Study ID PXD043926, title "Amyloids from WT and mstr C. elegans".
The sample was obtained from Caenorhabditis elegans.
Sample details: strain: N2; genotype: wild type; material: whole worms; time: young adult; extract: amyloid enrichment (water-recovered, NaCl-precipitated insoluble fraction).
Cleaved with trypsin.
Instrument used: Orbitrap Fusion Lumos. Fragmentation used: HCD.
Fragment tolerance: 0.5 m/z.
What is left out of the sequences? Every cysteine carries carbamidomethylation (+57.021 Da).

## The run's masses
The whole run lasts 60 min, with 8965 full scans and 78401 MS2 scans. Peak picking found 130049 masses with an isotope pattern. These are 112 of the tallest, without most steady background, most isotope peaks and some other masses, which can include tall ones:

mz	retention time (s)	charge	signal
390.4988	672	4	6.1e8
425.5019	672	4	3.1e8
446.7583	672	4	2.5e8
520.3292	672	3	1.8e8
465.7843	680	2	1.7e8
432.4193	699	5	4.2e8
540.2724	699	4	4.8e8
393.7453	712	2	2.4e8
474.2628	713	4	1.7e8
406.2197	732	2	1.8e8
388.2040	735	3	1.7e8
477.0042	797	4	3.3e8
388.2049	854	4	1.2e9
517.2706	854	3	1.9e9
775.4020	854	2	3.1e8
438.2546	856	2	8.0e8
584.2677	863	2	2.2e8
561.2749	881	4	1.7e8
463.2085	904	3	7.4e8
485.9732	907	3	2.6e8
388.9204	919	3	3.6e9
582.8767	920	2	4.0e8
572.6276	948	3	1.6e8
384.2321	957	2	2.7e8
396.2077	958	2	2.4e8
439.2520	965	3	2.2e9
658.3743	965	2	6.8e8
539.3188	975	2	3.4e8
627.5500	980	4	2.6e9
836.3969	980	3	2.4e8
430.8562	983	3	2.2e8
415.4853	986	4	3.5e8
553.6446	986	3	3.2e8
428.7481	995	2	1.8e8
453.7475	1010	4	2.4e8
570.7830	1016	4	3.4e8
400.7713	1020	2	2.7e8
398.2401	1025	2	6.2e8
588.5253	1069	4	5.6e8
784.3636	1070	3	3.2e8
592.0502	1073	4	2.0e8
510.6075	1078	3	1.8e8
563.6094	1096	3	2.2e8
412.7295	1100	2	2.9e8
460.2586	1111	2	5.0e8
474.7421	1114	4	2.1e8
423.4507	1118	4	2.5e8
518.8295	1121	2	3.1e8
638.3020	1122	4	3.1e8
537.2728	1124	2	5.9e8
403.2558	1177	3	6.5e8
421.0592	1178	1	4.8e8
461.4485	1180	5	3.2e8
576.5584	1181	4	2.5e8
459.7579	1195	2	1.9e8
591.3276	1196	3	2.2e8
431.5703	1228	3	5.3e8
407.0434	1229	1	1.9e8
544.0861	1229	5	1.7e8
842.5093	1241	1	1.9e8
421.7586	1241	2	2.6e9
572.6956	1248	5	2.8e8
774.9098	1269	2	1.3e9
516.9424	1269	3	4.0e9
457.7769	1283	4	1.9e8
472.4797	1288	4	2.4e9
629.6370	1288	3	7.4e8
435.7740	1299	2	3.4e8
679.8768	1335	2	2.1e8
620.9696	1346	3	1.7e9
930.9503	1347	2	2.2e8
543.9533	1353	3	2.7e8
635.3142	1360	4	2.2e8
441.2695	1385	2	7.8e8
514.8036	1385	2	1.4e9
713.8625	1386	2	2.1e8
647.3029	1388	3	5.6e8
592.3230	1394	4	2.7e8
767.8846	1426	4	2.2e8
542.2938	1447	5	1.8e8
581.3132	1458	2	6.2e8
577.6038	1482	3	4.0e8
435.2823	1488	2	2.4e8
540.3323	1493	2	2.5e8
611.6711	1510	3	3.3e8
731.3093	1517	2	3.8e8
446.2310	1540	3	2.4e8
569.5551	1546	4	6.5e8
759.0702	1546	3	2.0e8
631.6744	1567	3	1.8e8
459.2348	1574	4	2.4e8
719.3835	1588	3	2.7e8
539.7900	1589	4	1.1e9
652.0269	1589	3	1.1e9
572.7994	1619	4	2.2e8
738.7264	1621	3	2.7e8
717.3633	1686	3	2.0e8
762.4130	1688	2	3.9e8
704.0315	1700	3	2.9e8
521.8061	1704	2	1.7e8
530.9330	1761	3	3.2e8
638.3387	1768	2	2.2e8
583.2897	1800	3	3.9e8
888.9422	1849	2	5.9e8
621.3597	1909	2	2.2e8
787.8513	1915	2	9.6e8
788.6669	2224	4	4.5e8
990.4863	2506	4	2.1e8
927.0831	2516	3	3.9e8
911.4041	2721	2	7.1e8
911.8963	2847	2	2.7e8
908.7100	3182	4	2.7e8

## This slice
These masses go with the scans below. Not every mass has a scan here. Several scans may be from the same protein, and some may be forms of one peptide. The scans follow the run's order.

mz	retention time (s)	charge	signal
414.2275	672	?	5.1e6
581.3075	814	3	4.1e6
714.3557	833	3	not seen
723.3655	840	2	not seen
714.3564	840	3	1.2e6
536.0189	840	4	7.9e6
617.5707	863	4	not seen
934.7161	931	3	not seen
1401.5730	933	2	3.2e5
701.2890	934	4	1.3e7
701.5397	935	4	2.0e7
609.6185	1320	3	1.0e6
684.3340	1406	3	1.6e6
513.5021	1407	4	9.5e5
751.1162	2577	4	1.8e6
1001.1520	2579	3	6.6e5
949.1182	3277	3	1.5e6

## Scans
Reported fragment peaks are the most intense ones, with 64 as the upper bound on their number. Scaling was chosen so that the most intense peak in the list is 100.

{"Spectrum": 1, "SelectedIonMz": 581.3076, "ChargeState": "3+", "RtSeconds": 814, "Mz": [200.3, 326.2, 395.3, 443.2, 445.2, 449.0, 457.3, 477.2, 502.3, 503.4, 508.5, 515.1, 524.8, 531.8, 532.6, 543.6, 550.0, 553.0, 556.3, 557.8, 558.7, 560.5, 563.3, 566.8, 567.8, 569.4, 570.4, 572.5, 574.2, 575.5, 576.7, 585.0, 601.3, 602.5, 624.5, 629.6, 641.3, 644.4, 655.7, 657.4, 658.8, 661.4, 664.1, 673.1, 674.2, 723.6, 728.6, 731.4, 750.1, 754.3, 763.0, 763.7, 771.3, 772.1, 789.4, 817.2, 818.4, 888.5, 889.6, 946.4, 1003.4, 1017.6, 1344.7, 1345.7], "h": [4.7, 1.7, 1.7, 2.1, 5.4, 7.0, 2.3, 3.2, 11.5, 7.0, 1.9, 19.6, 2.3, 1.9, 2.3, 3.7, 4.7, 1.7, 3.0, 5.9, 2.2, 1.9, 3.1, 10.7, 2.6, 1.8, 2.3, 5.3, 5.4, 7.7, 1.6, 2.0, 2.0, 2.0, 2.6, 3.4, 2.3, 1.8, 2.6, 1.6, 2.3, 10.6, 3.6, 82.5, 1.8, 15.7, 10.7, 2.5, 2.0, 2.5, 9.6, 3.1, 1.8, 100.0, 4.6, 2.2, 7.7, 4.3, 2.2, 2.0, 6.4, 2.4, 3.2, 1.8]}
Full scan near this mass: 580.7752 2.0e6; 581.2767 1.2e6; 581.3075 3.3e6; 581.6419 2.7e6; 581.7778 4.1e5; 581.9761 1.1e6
Peak annotations: 445.2 (y(5)), 661.4 (y(7)), 789.4 (y(8)), 888.5 (y(9)), 1017.6 (y(10)), 624.5 (y(12)^2), 1344.7 (y(13)), 673.1 (y(13)^2), 723.6 (y(14)^2), 772.1 (y(15)^2), 515.1 (y(15)^3), 585.0 (b(11)^2), 556.3 (y(6)-H2O), 763.0 (y(15)-H2O^2), 889.6 (y(9)+i), 1345.7 (y(13)+i)
What it could be:
1. AKPTPTEEVKSEAAAGR: 0.99
From: PERMeable eggshell (perm-4, O44144)

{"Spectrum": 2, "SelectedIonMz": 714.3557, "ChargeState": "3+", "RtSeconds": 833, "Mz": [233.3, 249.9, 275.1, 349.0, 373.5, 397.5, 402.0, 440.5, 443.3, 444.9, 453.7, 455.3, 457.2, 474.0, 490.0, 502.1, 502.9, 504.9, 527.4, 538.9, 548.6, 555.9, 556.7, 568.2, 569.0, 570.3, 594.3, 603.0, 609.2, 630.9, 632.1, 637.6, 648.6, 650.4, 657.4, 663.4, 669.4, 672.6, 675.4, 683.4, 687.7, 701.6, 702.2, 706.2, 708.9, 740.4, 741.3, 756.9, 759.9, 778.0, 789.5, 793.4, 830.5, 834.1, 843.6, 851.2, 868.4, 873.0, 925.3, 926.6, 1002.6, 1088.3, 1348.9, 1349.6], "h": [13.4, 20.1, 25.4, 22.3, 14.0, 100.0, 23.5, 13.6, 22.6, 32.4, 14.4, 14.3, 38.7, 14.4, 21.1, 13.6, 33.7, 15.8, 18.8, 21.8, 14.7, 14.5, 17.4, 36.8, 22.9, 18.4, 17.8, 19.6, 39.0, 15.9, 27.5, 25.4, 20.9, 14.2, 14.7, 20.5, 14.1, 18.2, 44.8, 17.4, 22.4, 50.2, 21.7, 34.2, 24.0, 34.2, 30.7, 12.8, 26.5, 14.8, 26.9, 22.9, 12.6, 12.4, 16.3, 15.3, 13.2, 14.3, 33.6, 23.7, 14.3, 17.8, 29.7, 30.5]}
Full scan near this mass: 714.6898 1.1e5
Peak annotations: 457.2 (y(4)), 740.4 (y(7)), 868.4 (y(9)), 925.3 (y(10)), 1002.6 (y(18)^2), 275.1 (b(2)), 568.2 (b(4)), 397.5 (b(6)^2), 527.4 (b(8)^2), 609.2 (b(9)^2), 637.6 (b(10)^2), 701.6 (b(12)^2), 793.4 (b(6) or b(14)^2)
What it could be:
1. HHRHPQPYYGGAPSVPANR: 0.99
From: PERMeable eggshell (perm-4, O44144)

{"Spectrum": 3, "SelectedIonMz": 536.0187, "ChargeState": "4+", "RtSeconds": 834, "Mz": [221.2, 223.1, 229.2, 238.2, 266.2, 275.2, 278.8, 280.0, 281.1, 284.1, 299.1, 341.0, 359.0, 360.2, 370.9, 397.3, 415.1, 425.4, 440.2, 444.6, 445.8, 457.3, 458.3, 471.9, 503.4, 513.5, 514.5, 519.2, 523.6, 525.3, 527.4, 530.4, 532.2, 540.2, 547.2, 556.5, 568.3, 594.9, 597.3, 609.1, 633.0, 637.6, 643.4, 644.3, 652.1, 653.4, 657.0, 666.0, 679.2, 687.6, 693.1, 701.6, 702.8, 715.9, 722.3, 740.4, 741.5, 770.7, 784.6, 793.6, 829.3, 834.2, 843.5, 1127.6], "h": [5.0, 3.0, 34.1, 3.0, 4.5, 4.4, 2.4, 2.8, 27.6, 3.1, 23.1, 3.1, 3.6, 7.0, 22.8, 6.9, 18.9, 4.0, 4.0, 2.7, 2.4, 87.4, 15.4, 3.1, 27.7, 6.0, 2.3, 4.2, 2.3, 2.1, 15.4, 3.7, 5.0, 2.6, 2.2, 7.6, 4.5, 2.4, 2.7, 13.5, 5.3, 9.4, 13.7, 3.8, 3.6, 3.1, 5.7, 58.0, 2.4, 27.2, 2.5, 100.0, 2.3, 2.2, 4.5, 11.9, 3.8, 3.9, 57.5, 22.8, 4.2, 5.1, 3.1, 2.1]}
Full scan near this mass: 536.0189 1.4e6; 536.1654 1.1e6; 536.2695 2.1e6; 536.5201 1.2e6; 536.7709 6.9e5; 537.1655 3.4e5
The same neutral mass as scan 2, in a different charge state and at about the same time. Shared peaks include scan 2's b(2), b(4), b(8)^2, b(9)^2, b(10)^2, b(12)^2, y(4) and y(7).
Peak annotations: 360.2 (y(3)), 457.3 (y(4)), 229.2 (y(4)^2), 643.4 (y(6)), 740.4 (y(7)), 370.9 (y(7)^2), 275.2 (b(2)), 568.3 (b(4)), 527.4 (b(8)^2), 609.1 (b(9)^2), 637.6 (b(10)^2), 666.0 (b(11)^2), 701.6 (b(12)^2), 793.6 (b(14)^2), 440.2 (y(4)-NH3), 784.6 (b(14)-H2O^2), 458.3 (y(4)+i), 644.3 (y(6)+i), 741.5 (y(7)+i)
What it could be:
1. HHRHPQPYYGGAPSVPANR: 0.99
From: PERMeable eggshell (perm-4, O44144)

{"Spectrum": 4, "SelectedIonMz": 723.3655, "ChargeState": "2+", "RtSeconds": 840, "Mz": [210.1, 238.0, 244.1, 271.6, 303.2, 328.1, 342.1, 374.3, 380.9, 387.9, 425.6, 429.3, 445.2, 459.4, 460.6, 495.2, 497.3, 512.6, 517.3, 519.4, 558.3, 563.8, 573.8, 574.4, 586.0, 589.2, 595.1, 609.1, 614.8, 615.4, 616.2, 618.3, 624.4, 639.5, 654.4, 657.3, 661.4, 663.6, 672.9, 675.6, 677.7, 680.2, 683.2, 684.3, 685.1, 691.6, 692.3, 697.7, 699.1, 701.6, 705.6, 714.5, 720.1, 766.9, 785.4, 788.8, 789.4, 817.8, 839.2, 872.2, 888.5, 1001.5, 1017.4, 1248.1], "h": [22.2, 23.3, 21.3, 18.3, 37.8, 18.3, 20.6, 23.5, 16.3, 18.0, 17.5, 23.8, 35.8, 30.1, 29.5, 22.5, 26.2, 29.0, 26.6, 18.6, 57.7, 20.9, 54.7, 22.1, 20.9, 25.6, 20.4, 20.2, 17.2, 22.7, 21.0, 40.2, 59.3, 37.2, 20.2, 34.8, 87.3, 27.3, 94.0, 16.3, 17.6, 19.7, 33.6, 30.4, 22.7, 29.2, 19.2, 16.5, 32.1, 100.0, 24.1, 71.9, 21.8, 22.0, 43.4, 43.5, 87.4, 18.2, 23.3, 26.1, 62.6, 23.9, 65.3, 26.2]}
Compared with scan 1, the neutral mass is about 296.18 Da lighter. Recurring here: that scan's y(5), y(7), y(8), y(9), y(10), y(12)^2 and y(13)^2.
Peak annotations: 303.2 (y(3)), 374.3 (y(4)), 445.2 (y(5)), 574.4 (y(6)), 661.4 (y(7)), 789.4 (y(8)), 888.5 (y(9)), 1017.4 (y(10)), 573.8 (y(11)^2), 624.4 (y(12)^2), 672.9 (y(13)^2), 429.3 (b(4)), 558.3 (b(5)), 657.3 (b(6)), 785.4 (b(7)), 1001.5 (b(9)), 714.5 (precursor-H2O^2)
What it could be:
1. TPTEEVKSEAAAGR: 0.99
From: PERMeable eggshell (perm-4, O44144)

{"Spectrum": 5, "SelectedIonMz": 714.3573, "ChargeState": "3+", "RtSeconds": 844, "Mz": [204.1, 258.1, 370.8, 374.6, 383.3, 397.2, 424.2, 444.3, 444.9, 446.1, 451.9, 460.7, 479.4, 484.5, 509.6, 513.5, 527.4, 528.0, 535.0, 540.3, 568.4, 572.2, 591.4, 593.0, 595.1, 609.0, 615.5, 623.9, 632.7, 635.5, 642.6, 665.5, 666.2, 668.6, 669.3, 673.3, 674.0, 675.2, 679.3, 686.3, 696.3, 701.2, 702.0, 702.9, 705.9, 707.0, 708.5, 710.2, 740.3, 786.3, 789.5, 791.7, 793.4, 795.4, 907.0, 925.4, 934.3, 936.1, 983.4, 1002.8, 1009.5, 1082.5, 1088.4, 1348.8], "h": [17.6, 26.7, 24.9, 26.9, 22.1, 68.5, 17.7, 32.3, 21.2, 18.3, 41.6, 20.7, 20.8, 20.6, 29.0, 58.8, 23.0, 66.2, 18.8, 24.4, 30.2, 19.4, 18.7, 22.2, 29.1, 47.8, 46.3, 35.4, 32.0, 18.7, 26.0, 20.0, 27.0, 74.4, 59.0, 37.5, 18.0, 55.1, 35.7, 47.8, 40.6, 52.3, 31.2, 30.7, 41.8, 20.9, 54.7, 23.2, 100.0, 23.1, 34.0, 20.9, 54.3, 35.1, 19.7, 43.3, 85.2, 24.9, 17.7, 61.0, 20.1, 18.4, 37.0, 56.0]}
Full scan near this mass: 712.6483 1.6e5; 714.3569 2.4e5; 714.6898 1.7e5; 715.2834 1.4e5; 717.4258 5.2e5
The same neutral mass as scan 3, at another charge and at about the same time. Shared peaks include scan 3's b(4), b(8)^2, b(9)^2, b(12)^2, y(7) and y(7)^2.
Peak annotations: 740.3 (y(7)), 370.8 (y(7)^2), 925.4 (y(10)), 1088.4 (y(11)), 1348.8 (y(13)), 675.2 (y(13)^2), 934.3 (y(17)^2), 1002.8 (y(18)^2), 568.4 (b(4)), 397.2 (b(6)^2), 527.4 (b(8)^2), 609.0 (b(9)^2), 444.3 (b(11)^3), 701.2 (b(12)^2), 540.3 (a(4)), 793.4 (b(6) or b(14)^2), 708.5 (precursor-H2O^3)
What it could be:
1. HHRHPQPYYGGAPSVPANR: 0.99
From: PERMeable eggshell (perm-4, O44144)

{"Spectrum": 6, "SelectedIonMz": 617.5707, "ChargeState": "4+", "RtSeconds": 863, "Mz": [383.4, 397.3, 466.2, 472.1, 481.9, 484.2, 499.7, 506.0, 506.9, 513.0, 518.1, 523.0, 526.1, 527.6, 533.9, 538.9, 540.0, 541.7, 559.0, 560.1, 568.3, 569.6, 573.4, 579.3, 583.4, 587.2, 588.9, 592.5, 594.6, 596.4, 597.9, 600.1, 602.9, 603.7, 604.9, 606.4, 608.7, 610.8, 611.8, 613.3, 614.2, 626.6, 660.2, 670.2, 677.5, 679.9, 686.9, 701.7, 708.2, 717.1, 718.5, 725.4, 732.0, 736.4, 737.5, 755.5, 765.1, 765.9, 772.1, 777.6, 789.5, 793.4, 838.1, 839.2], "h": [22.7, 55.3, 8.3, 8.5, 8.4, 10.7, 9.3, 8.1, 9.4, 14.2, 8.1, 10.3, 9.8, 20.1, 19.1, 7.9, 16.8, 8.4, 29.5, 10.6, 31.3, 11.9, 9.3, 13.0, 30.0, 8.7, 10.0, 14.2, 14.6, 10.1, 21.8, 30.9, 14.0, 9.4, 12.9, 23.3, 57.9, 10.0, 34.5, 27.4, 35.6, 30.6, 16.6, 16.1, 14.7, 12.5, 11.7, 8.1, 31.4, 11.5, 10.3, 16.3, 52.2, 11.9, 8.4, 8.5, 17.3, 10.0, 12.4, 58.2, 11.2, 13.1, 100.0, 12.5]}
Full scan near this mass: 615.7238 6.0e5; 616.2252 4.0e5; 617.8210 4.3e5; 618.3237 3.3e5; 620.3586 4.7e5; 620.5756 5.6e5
Compared with scan 5, the neutral mass is about 326.20 Da heavier. The peaks in common include that scan's b(4), b(6)^2 and b(9)^2. Moved by the same mass, divided by the ion's charge: that scan's y(13)^2 to 838.1 (y(16)^2 here).
Peak annotations: 569.6 (y(11)^2), 597.9 (y(12)^2), 626.6 (y(13)^2), 708.2 (y(14)^2), 789.5 (y(15)^2), 838.1 (y(16)^2), 732.0 (y(20)^3), 777.6 (y(21)^3), 568.3 (b(4)), 397.3 (b(6)^2), 608.7 (b(9)^2), 793.4 (b(6) or b(14)^2)
What it could be:
1. HHRHPQPYYGGAPSVPANRAVR: 0.99
From: PERMeable eggshell (perm-4, O44144)

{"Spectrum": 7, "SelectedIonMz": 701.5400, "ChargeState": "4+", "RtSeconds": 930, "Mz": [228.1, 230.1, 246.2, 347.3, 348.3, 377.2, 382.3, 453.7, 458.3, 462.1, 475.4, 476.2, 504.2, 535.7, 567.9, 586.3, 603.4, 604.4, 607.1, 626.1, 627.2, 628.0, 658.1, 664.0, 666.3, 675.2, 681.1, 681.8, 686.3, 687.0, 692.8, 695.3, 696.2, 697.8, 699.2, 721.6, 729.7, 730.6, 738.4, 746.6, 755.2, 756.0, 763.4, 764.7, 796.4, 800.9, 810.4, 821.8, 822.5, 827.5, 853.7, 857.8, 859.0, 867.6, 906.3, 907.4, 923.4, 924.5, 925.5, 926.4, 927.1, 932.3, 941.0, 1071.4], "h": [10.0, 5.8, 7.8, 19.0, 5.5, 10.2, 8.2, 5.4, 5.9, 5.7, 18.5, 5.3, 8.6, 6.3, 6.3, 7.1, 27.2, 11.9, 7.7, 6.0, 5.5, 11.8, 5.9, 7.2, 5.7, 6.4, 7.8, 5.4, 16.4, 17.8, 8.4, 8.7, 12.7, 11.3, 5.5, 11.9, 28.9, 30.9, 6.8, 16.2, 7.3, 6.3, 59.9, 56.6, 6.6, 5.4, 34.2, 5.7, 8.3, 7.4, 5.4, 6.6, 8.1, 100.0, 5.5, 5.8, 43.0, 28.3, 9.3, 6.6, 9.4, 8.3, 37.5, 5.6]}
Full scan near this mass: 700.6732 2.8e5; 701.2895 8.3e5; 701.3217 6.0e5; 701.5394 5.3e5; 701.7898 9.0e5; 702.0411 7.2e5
Peak annotations: 246.2 (y(2)), 347.3 (y(3)), 603.4 (y(5)), 763.4 (y(6)), 382.3 (y(6)^2), 923.4 (y(7)), 729.7 (b(13)^2), 800.9 (b(14)-H2O^2), 228.1 (b(2) or y(2)-H2O), 475.4 (y(4) or b(4)), 686.3 (b(12)^2 or b(6)-NH3), 924.5 (y(7)+i)
What it could be:
1. VKCSEVATHDEDSCNFCCQQTAR selected as M+1: 0.95
From: PERMeable eggshell (perm-4, O44144)

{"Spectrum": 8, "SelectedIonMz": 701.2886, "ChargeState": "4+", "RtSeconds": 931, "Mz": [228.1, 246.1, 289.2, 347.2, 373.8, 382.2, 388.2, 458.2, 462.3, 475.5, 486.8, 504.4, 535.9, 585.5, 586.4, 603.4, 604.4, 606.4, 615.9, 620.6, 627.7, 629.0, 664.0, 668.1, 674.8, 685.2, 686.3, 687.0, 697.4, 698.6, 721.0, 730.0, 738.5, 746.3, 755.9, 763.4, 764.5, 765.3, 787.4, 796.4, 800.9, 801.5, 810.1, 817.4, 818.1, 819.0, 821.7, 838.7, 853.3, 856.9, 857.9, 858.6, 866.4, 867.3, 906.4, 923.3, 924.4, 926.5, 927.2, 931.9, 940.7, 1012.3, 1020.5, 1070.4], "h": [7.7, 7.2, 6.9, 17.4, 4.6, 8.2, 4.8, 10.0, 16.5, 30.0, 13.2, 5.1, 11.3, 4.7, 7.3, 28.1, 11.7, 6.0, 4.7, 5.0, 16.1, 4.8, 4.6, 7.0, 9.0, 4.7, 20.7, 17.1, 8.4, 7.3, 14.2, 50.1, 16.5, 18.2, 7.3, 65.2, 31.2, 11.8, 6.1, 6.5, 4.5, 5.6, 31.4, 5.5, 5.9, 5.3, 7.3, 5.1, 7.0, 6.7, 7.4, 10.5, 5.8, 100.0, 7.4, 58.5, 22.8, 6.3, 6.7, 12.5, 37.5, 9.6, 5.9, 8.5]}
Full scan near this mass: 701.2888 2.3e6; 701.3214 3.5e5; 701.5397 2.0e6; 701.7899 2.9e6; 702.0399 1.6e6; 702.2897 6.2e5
Peak annotations: 347.2 (y(3)), 603.4 (y(5)), 763.4 (y(6)), 382.2 (y(6)^2), 923.3 (y(7)), 462.3 (y(7)^2), 1070.4 (y(8)), 535.9 (y(8)^2), 629.0 (b(11)^2), 730.0 (b(13)^2), 810.1 (b(14)^2), 867.3 (b(15)^2), 940.7 (b(16)^2), 627.7 (b(16)^3), 1020.5 (b(17)^2), 906.4 (y(7)-NH3), 721.0 (b(13)-H2O^2), 458.2 (b(12)^3 or b(4)-NH3), 686.3 (b(12)^2 or b(6)-NH3), 764.5 (y(6)+i), 924.4 (y(7)+i)
What it could be:
1. VKCSEVATHDEDSCNFCCQQTAR: 0.99
From: PERMeable eggshell (perm-4, O44144)

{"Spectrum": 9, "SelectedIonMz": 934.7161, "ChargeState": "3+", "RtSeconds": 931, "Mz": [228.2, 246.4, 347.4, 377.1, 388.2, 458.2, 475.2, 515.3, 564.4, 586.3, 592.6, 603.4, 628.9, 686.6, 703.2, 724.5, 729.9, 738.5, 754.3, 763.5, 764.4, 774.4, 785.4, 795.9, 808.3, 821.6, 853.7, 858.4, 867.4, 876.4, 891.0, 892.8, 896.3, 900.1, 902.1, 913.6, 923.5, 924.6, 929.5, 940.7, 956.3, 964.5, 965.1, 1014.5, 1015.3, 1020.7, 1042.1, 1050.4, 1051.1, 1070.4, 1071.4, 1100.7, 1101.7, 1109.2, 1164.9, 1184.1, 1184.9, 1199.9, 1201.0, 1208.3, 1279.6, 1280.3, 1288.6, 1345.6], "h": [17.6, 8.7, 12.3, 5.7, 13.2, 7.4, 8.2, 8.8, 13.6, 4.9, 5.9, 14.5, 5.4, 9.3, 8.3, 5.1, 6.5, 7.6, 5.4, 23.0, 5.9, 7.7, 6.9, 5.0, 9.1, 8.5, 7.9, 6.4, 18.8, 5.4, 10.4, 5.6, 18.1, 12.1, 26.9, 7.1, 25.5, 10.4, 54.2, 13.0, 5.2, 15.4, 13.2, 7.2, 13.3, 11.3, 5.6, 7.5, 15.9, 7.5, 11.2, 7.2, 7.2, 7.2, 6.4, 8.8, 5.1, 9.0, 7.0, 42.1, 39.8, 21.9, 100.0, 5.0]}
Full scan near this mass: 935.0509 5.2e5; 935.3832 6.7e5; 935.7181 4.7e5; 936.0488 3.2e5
Same neutral mass as scan 8, at another charge and at about the same time. Recurring here: scan 8's b(13)^2, b(16)^2, b(17)^2, y(3), y(5), y(6), y(7) and y(8).
Peak annotations: 246.4 (y(2)), 347.4 (y(3)), 603.4 (y(5)), 763.5 (y(6)), 923.5 (y(7)), 1070.4 (y(8)), 964.5 (y(15)^2), 1015.3 (y(16)^2), 1050.4 (y(17)^2), 1208.3 (y(20)^2), 902.1 (y(22)^3), 703.2 (b(6)), 774.4 (b(7)), 564.4 (b(10)^2), 628.9 (b(11)^2), 686.6 (b(12)^2), 729.9 (b(13)^2), 940.7 (b(16)^2), 1020.7 (b(17)^2), 228.2 (b(2) or y(2)-H2O), 388.2 (b(3) or b(7)^2), 475.2 (y(4) or b(4)), 764.4 (y(6)+i), 924.6 (y(7)+i)
What it could be:
1. VKCSEVATHDEDSCNFCCQQTAR: 0.99
From: PERMeable eggshell (perm-4, O44144)

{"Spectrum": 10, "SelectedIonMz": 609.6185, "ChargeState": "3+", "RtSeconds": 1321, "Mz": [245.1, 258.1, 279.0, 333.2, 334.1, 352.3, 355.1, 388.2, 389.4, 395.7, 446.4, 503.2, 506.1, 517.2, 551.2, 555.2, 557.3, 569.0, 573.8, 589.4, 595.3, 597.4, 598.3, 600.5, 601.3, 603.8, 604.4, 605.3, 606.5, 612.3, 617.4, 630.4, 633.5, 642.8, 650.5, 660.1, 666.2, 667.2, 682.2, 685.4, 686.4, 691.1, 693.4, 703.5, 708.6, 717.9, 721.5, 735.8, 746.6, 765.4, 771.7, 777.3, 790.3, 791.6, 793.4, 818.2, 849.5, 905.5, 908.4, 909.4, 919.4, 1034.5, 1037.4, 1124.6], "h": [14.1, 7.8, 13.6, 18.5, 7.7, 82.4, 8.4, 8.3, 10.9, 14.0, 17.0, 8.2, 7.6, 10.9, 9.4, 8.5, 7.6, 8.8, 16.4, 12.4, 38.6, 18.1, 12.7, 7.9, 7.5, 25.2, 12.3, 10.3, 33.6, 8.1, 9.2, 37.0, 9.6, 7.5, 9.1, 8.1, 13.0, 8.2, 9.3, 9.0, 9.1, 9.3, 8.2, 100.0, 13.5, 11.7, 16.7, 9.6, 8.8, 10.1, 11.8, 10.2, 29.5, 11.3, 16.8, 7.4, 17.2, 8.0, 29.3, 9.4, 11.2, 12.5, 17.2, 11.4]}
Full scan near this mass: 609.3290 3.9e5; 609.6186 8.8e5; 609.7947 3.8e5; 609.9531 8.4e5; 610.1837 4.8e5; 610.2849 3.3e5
Peak annotations: 333.2 (y(3)), 446.4 (y(4)), 606.5 (y(5)), 703.5 (y(6)), 352.3 (y(6)^2), 790.3 (y(7)), 395.7 (y(7)^2), 919.4 (y(8)), 1034.5 (y(9)), 388.2 (b(3)), 517.2 (b(4)), 630.4 (b(5)), 793.4 (b(6)), 908.4 (b(7)), 1037.4 (b(8)), 1124.6 (b(9)), 258.1 (y(2)-H2O), 685.4 (y(6)-H2O), 686.4 (y(6)-NH3), 612.3 (b(5)-H2O), 603.8 (precursor-H2O^3), 909.4 (b(7)+i)
What it could be:
1. KCVELYDESPCLGTR: 0.99
From: long-chain-fatty-acid--CoA ligase (acs-4, Q20121)

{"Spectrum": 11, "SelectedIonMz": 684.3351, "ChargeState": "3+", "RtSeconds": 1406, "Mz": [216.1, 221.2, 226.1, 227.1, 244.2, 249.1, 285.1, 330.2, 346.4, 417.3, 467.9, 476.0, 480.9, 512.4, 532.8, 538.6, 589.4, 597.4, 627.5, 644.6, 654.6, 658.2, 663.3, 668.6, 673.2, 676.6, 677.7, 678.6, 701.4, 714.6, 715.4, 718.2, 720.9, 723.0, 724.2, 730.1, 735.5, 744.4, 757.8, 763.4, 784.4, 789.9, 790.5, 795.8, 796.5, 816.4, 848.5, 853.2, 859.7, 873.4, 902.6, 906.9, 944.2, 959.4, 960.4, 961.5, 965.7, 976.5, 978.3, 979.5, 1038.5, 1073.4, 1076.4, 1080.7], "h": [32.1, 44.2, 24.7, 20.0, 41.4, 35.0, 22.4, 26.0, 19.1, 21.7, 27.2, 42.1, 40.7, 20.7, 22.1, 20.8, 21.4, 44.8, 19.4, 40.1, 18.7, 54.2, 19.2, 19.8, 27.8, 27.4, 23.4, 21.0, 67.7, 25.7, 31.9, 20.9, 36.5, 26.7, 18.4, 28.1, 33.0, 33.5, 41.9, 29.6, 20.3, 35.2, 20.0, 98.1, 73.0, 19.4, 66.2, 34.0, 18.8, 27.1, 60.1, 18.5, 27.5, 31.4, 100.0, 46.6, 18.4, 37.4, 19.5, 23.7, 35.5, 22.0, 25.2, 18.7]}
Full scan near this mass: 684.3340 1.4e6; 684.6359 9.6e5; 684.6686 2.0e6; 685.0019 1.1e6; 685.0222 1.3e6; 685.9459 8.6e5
Peak annotations: 244.2 (y(2)), 673.2 (y(5)), 744.4 (y(6)), 873.4 (y(7)), 960.4 (y(8)), 480.9 (y(8)^2), 1073.4 (y(9)), 285.1 (b(2)), 512.4 (b(4)), 627.5 (b(5)), 978.3 (b(8)), 654.6 (b(11)^2), 226.1 (y(2)-H2O), 961.5 (y(8)+i)
What it could be:
1. FHKVDSTYLSEANWEPK: 0.90
From: PERMeable eggshell (perm-4, O44144)

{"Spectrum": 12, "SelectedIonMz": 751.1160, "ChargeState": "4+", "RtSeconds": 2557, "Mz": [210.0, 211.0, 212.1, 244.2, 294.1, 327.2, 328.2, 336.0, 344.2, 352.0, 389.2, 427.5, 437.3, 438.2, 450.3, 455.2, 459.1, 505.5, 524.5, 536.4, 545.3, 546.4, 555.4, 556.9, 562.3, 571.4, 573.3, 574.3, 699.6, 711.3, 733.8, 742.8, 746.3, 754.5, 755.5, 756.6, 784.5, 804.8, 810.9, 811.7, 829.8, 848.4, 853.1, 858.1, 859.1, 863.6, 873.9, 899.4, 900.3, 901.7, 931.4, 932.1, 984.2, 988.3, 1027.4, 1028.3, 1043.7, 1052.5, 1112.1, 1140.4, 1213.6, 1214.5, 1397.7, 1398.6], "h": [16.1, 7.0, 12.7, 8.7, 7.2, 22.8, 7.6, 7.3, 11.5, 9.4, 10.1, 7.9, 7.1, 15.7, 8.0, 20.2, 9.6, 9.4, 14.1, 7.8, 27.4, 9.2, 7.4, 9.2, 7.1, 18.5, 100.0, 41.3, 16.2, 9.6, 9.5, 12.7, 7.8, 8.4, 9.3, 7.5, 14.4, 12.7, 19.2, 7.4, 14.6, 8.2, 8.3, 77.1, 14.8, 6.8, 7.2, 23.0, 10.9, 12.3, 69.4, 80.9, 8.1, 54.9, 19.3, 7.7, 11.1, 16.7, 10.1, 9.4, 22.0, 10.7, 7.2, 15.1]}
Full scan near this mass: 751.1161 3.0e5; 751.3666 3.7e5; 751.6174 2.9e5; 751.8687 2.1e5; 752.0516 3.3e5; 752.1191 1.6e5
Peak annotations: 294.1 (y(2)), 524.5 (y(4)), 754.5 (y(6)), 984.2 (y(8)), 556.9 (y(9)^2), 1213.6 (y(10)), 1397.7 (y(12)), 699.6 (y(12)^2), 858.1 (y(15)^2), 931.4 (y(16)^2), 988.3 (y(17)^2), 1052.5 (y(18)^2), 848.4 (y(22)^3), 573.3 (b(5)), 336.0 (b(6)^2), 784.5 (b(7)), 899.4 (b(8)), 450.3 (b(8)^2), 1027.4 (b(9)), 1140.4 (b(10)), 746.3 (b(13)^2), 555.4 (b(5)-H2O), 244.2 (a(2)), 545.3 (a(5)), 574.3 (b(5)+i), 900.3 (b(8)+i), 1028.3 (b(9)+i), 1214.5 (y(10)+i)
What it could be:
1. RDTSLPNDQLFGFLAITKDDDDETFK: 0.99
From: PERMeable eggshell (perm-4, O44144)

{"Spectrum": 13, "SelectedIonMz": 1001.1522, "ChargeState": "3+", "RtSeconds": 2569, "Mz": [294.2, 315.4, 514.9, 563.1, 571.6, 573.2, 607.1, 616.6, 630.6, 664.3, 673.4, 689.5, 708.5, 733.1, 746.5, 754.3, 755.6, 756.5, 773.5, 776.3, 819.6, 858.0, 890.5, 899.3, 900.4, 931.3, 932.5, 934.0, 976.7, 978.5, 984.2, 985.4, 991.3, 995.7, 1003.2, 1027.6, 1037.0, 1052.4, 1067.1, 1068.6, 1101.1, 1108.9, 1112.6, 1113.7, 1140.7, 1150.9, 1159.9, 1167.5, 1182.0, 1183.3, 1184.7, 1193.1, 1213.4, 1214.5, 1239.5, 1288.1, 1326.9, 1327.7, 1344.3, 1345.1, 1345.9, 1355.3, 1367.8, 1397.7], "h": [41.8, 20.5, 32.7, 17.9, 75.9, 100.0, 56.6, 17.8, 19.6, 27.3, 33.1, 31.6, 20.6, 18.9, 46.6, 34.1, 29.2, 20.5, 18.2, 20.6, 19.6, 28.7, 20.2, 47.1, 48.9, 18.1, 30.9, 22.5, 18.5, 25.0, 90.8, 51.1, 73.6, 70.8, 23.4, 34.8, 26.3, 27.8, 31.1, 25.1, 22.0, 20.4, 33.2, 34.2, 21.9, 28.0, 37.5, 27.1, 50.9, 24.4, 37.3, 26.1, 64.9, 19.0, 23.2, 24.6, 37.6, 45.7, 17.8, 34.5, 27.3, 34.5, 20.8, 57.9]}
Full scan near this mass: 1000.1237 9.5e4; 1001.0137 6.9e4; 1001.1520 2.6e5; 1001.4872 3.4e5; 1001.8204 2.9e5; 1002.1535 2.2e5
Same neutral mass as scan 12, in a different charge state and at about the same time. The peaks in common include scan 12's y(2), y(6), y(8), y(10), y(12), y(15)^2, y(16)^2 and y(18)^2.
Peak annotations: 294.2 (y(2)), 754.3 (y(6)), 984.2 (y(8)), 1112.6 (y(9)), 1213.4 (y(10)), 1397.7 (y(12)), 858.0 (y(15)^2), 931.3 (y(16)^2), 1052.4 (y(18)^2), 573.2 (b(5)), 899.3 (b(8)), 1027.6 (b(9)), 1140.7 (b(10)), 746.5 (b(13)^2), 1067.1 (b(19)^2), 1182.0 (b(21)^2), 1239.5 (b(22)^2), 1214.5 (y(10)+i)
What it could be:
1. RDTSLPNDQLFGFLAITKDDDDETFK: 0.99
From: PERMeable eggshell (perm-4, O44144)

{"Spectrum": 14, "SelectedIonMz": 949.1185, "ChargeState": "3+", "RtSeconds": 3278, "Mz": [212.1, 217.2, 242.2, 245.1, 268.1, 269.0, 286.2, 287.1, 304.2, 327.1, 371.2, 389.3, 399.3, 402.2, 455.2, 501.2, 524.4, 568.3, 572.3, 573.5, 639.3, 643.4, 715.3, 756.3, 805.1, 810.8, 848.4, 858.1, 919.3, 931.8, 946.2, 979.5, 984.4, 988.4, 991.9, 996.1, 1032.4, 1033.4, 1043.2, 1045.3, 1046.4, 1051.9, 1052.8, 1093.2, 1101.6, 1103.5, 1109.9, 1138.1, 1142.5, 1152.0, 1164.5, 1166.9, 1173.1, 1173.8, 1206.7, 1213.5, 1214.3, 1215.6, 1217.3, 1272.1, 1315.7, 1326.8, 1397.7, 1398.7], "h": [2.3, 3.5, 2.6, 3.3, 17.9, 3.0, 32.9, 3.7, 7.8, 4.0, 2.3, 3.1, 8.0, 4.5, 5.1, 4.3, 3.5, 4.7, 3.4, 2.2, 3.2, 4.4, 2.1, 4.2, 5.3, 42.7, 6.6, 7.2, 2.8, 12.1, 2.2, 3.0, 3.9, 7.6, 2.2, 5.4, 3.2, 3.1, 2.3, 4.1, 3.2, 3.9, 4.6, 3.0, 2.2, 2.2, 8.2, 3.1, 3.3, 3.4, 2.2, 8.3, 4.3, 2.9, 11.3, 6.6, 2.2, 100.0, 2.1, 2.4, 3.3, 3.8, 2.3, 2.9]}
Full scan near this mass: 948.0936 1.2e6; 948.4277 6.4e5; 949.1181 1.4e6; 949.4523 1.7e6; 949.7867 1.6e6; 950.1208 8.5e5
Compared with scan 13, this peptide measures about 156.10 Da lighter. The peaks in common include scan 13's y(10), y(12), y(15)^2 and y(18)^2.
Peak annotations: 524.4 (y(4)), 639.3 (y(5)), 1213.5 (y(10)), 1397.7 (y(12)), 858.1 (y(15)^2), 1051.9 (y(18)^2), 1109.9 (y(19)^2), 1166.9 (y(20)^2), 810.8 (y(21)^3), 217.2 (b(2)), 304.2 (b(3)), 286.2 (b(3)-H2O), 399.3 (b(4)-H2O), 931.8 (b(17)^2 or y(16)^2), 1214.3 (y(10)+i)
What it could be:
1. DTSLPNDQLFGFLAITKDDDDETFK: 0.99
From: PERMeable eggshell (perm-4, O44144)

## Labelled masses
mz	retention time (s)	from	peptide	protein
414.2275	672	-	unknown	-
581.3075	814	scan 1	AKPTPTEEVKSEAAAGR	perm-4
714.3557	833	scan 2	HHRHPQPYYGGAPSVPANR	perm-4
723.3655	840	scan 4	TPTEEVKSEAAAGR	perm-4
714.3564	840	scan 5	HHRHPQPYYGGAPSVPANR	perm-4
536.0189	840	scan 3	HHRHPQPYYGGAPSVPANR	perm-4
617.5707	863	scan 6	HHRHPQPYYGGAPSVPANRAVR	perm-4
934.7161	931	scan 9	VKCSEVATHDEDSCNFCCQQTAR	perm-4
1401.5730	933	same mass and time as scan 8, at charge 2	VKCSEVATHDEDSCNFCCQQTAR	perm-4
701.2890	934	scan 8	VKCSEVATHDEDSCNFCCQQTAR	perm-4
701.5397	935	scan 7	VKCSEVATHDEDSCNFCCQQTAR selected as M+1	perm-4
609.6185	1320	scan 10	KCVELYDESPCLGTR	acs-4
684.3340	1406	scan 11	FHKVDSTYLSEANWEPK	perm-4
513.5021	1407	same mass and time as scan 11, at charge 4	FHKVDSTYLSEANWEPK	perm-4
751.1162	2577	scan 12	RDTSLPNDQLFGFLAITKDDDDETFK	perm-4
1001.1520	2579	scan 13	RDTSLPNDQLFGFLAITKDDDDETFK	perm-4
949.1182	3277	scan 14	DTSLPNDQLFGFLAITKDDDDETFK	perm-4

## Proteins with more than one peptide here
- Scans 1, 2, 3, 4, 5, 6, 7, 8, 9, 11, 12, 13 and 14: 8 peptides of PERMeable eggshell (perm-4, O44144). These scans cover residues 18-34, 88-158 and 186-202 of its 331 residues.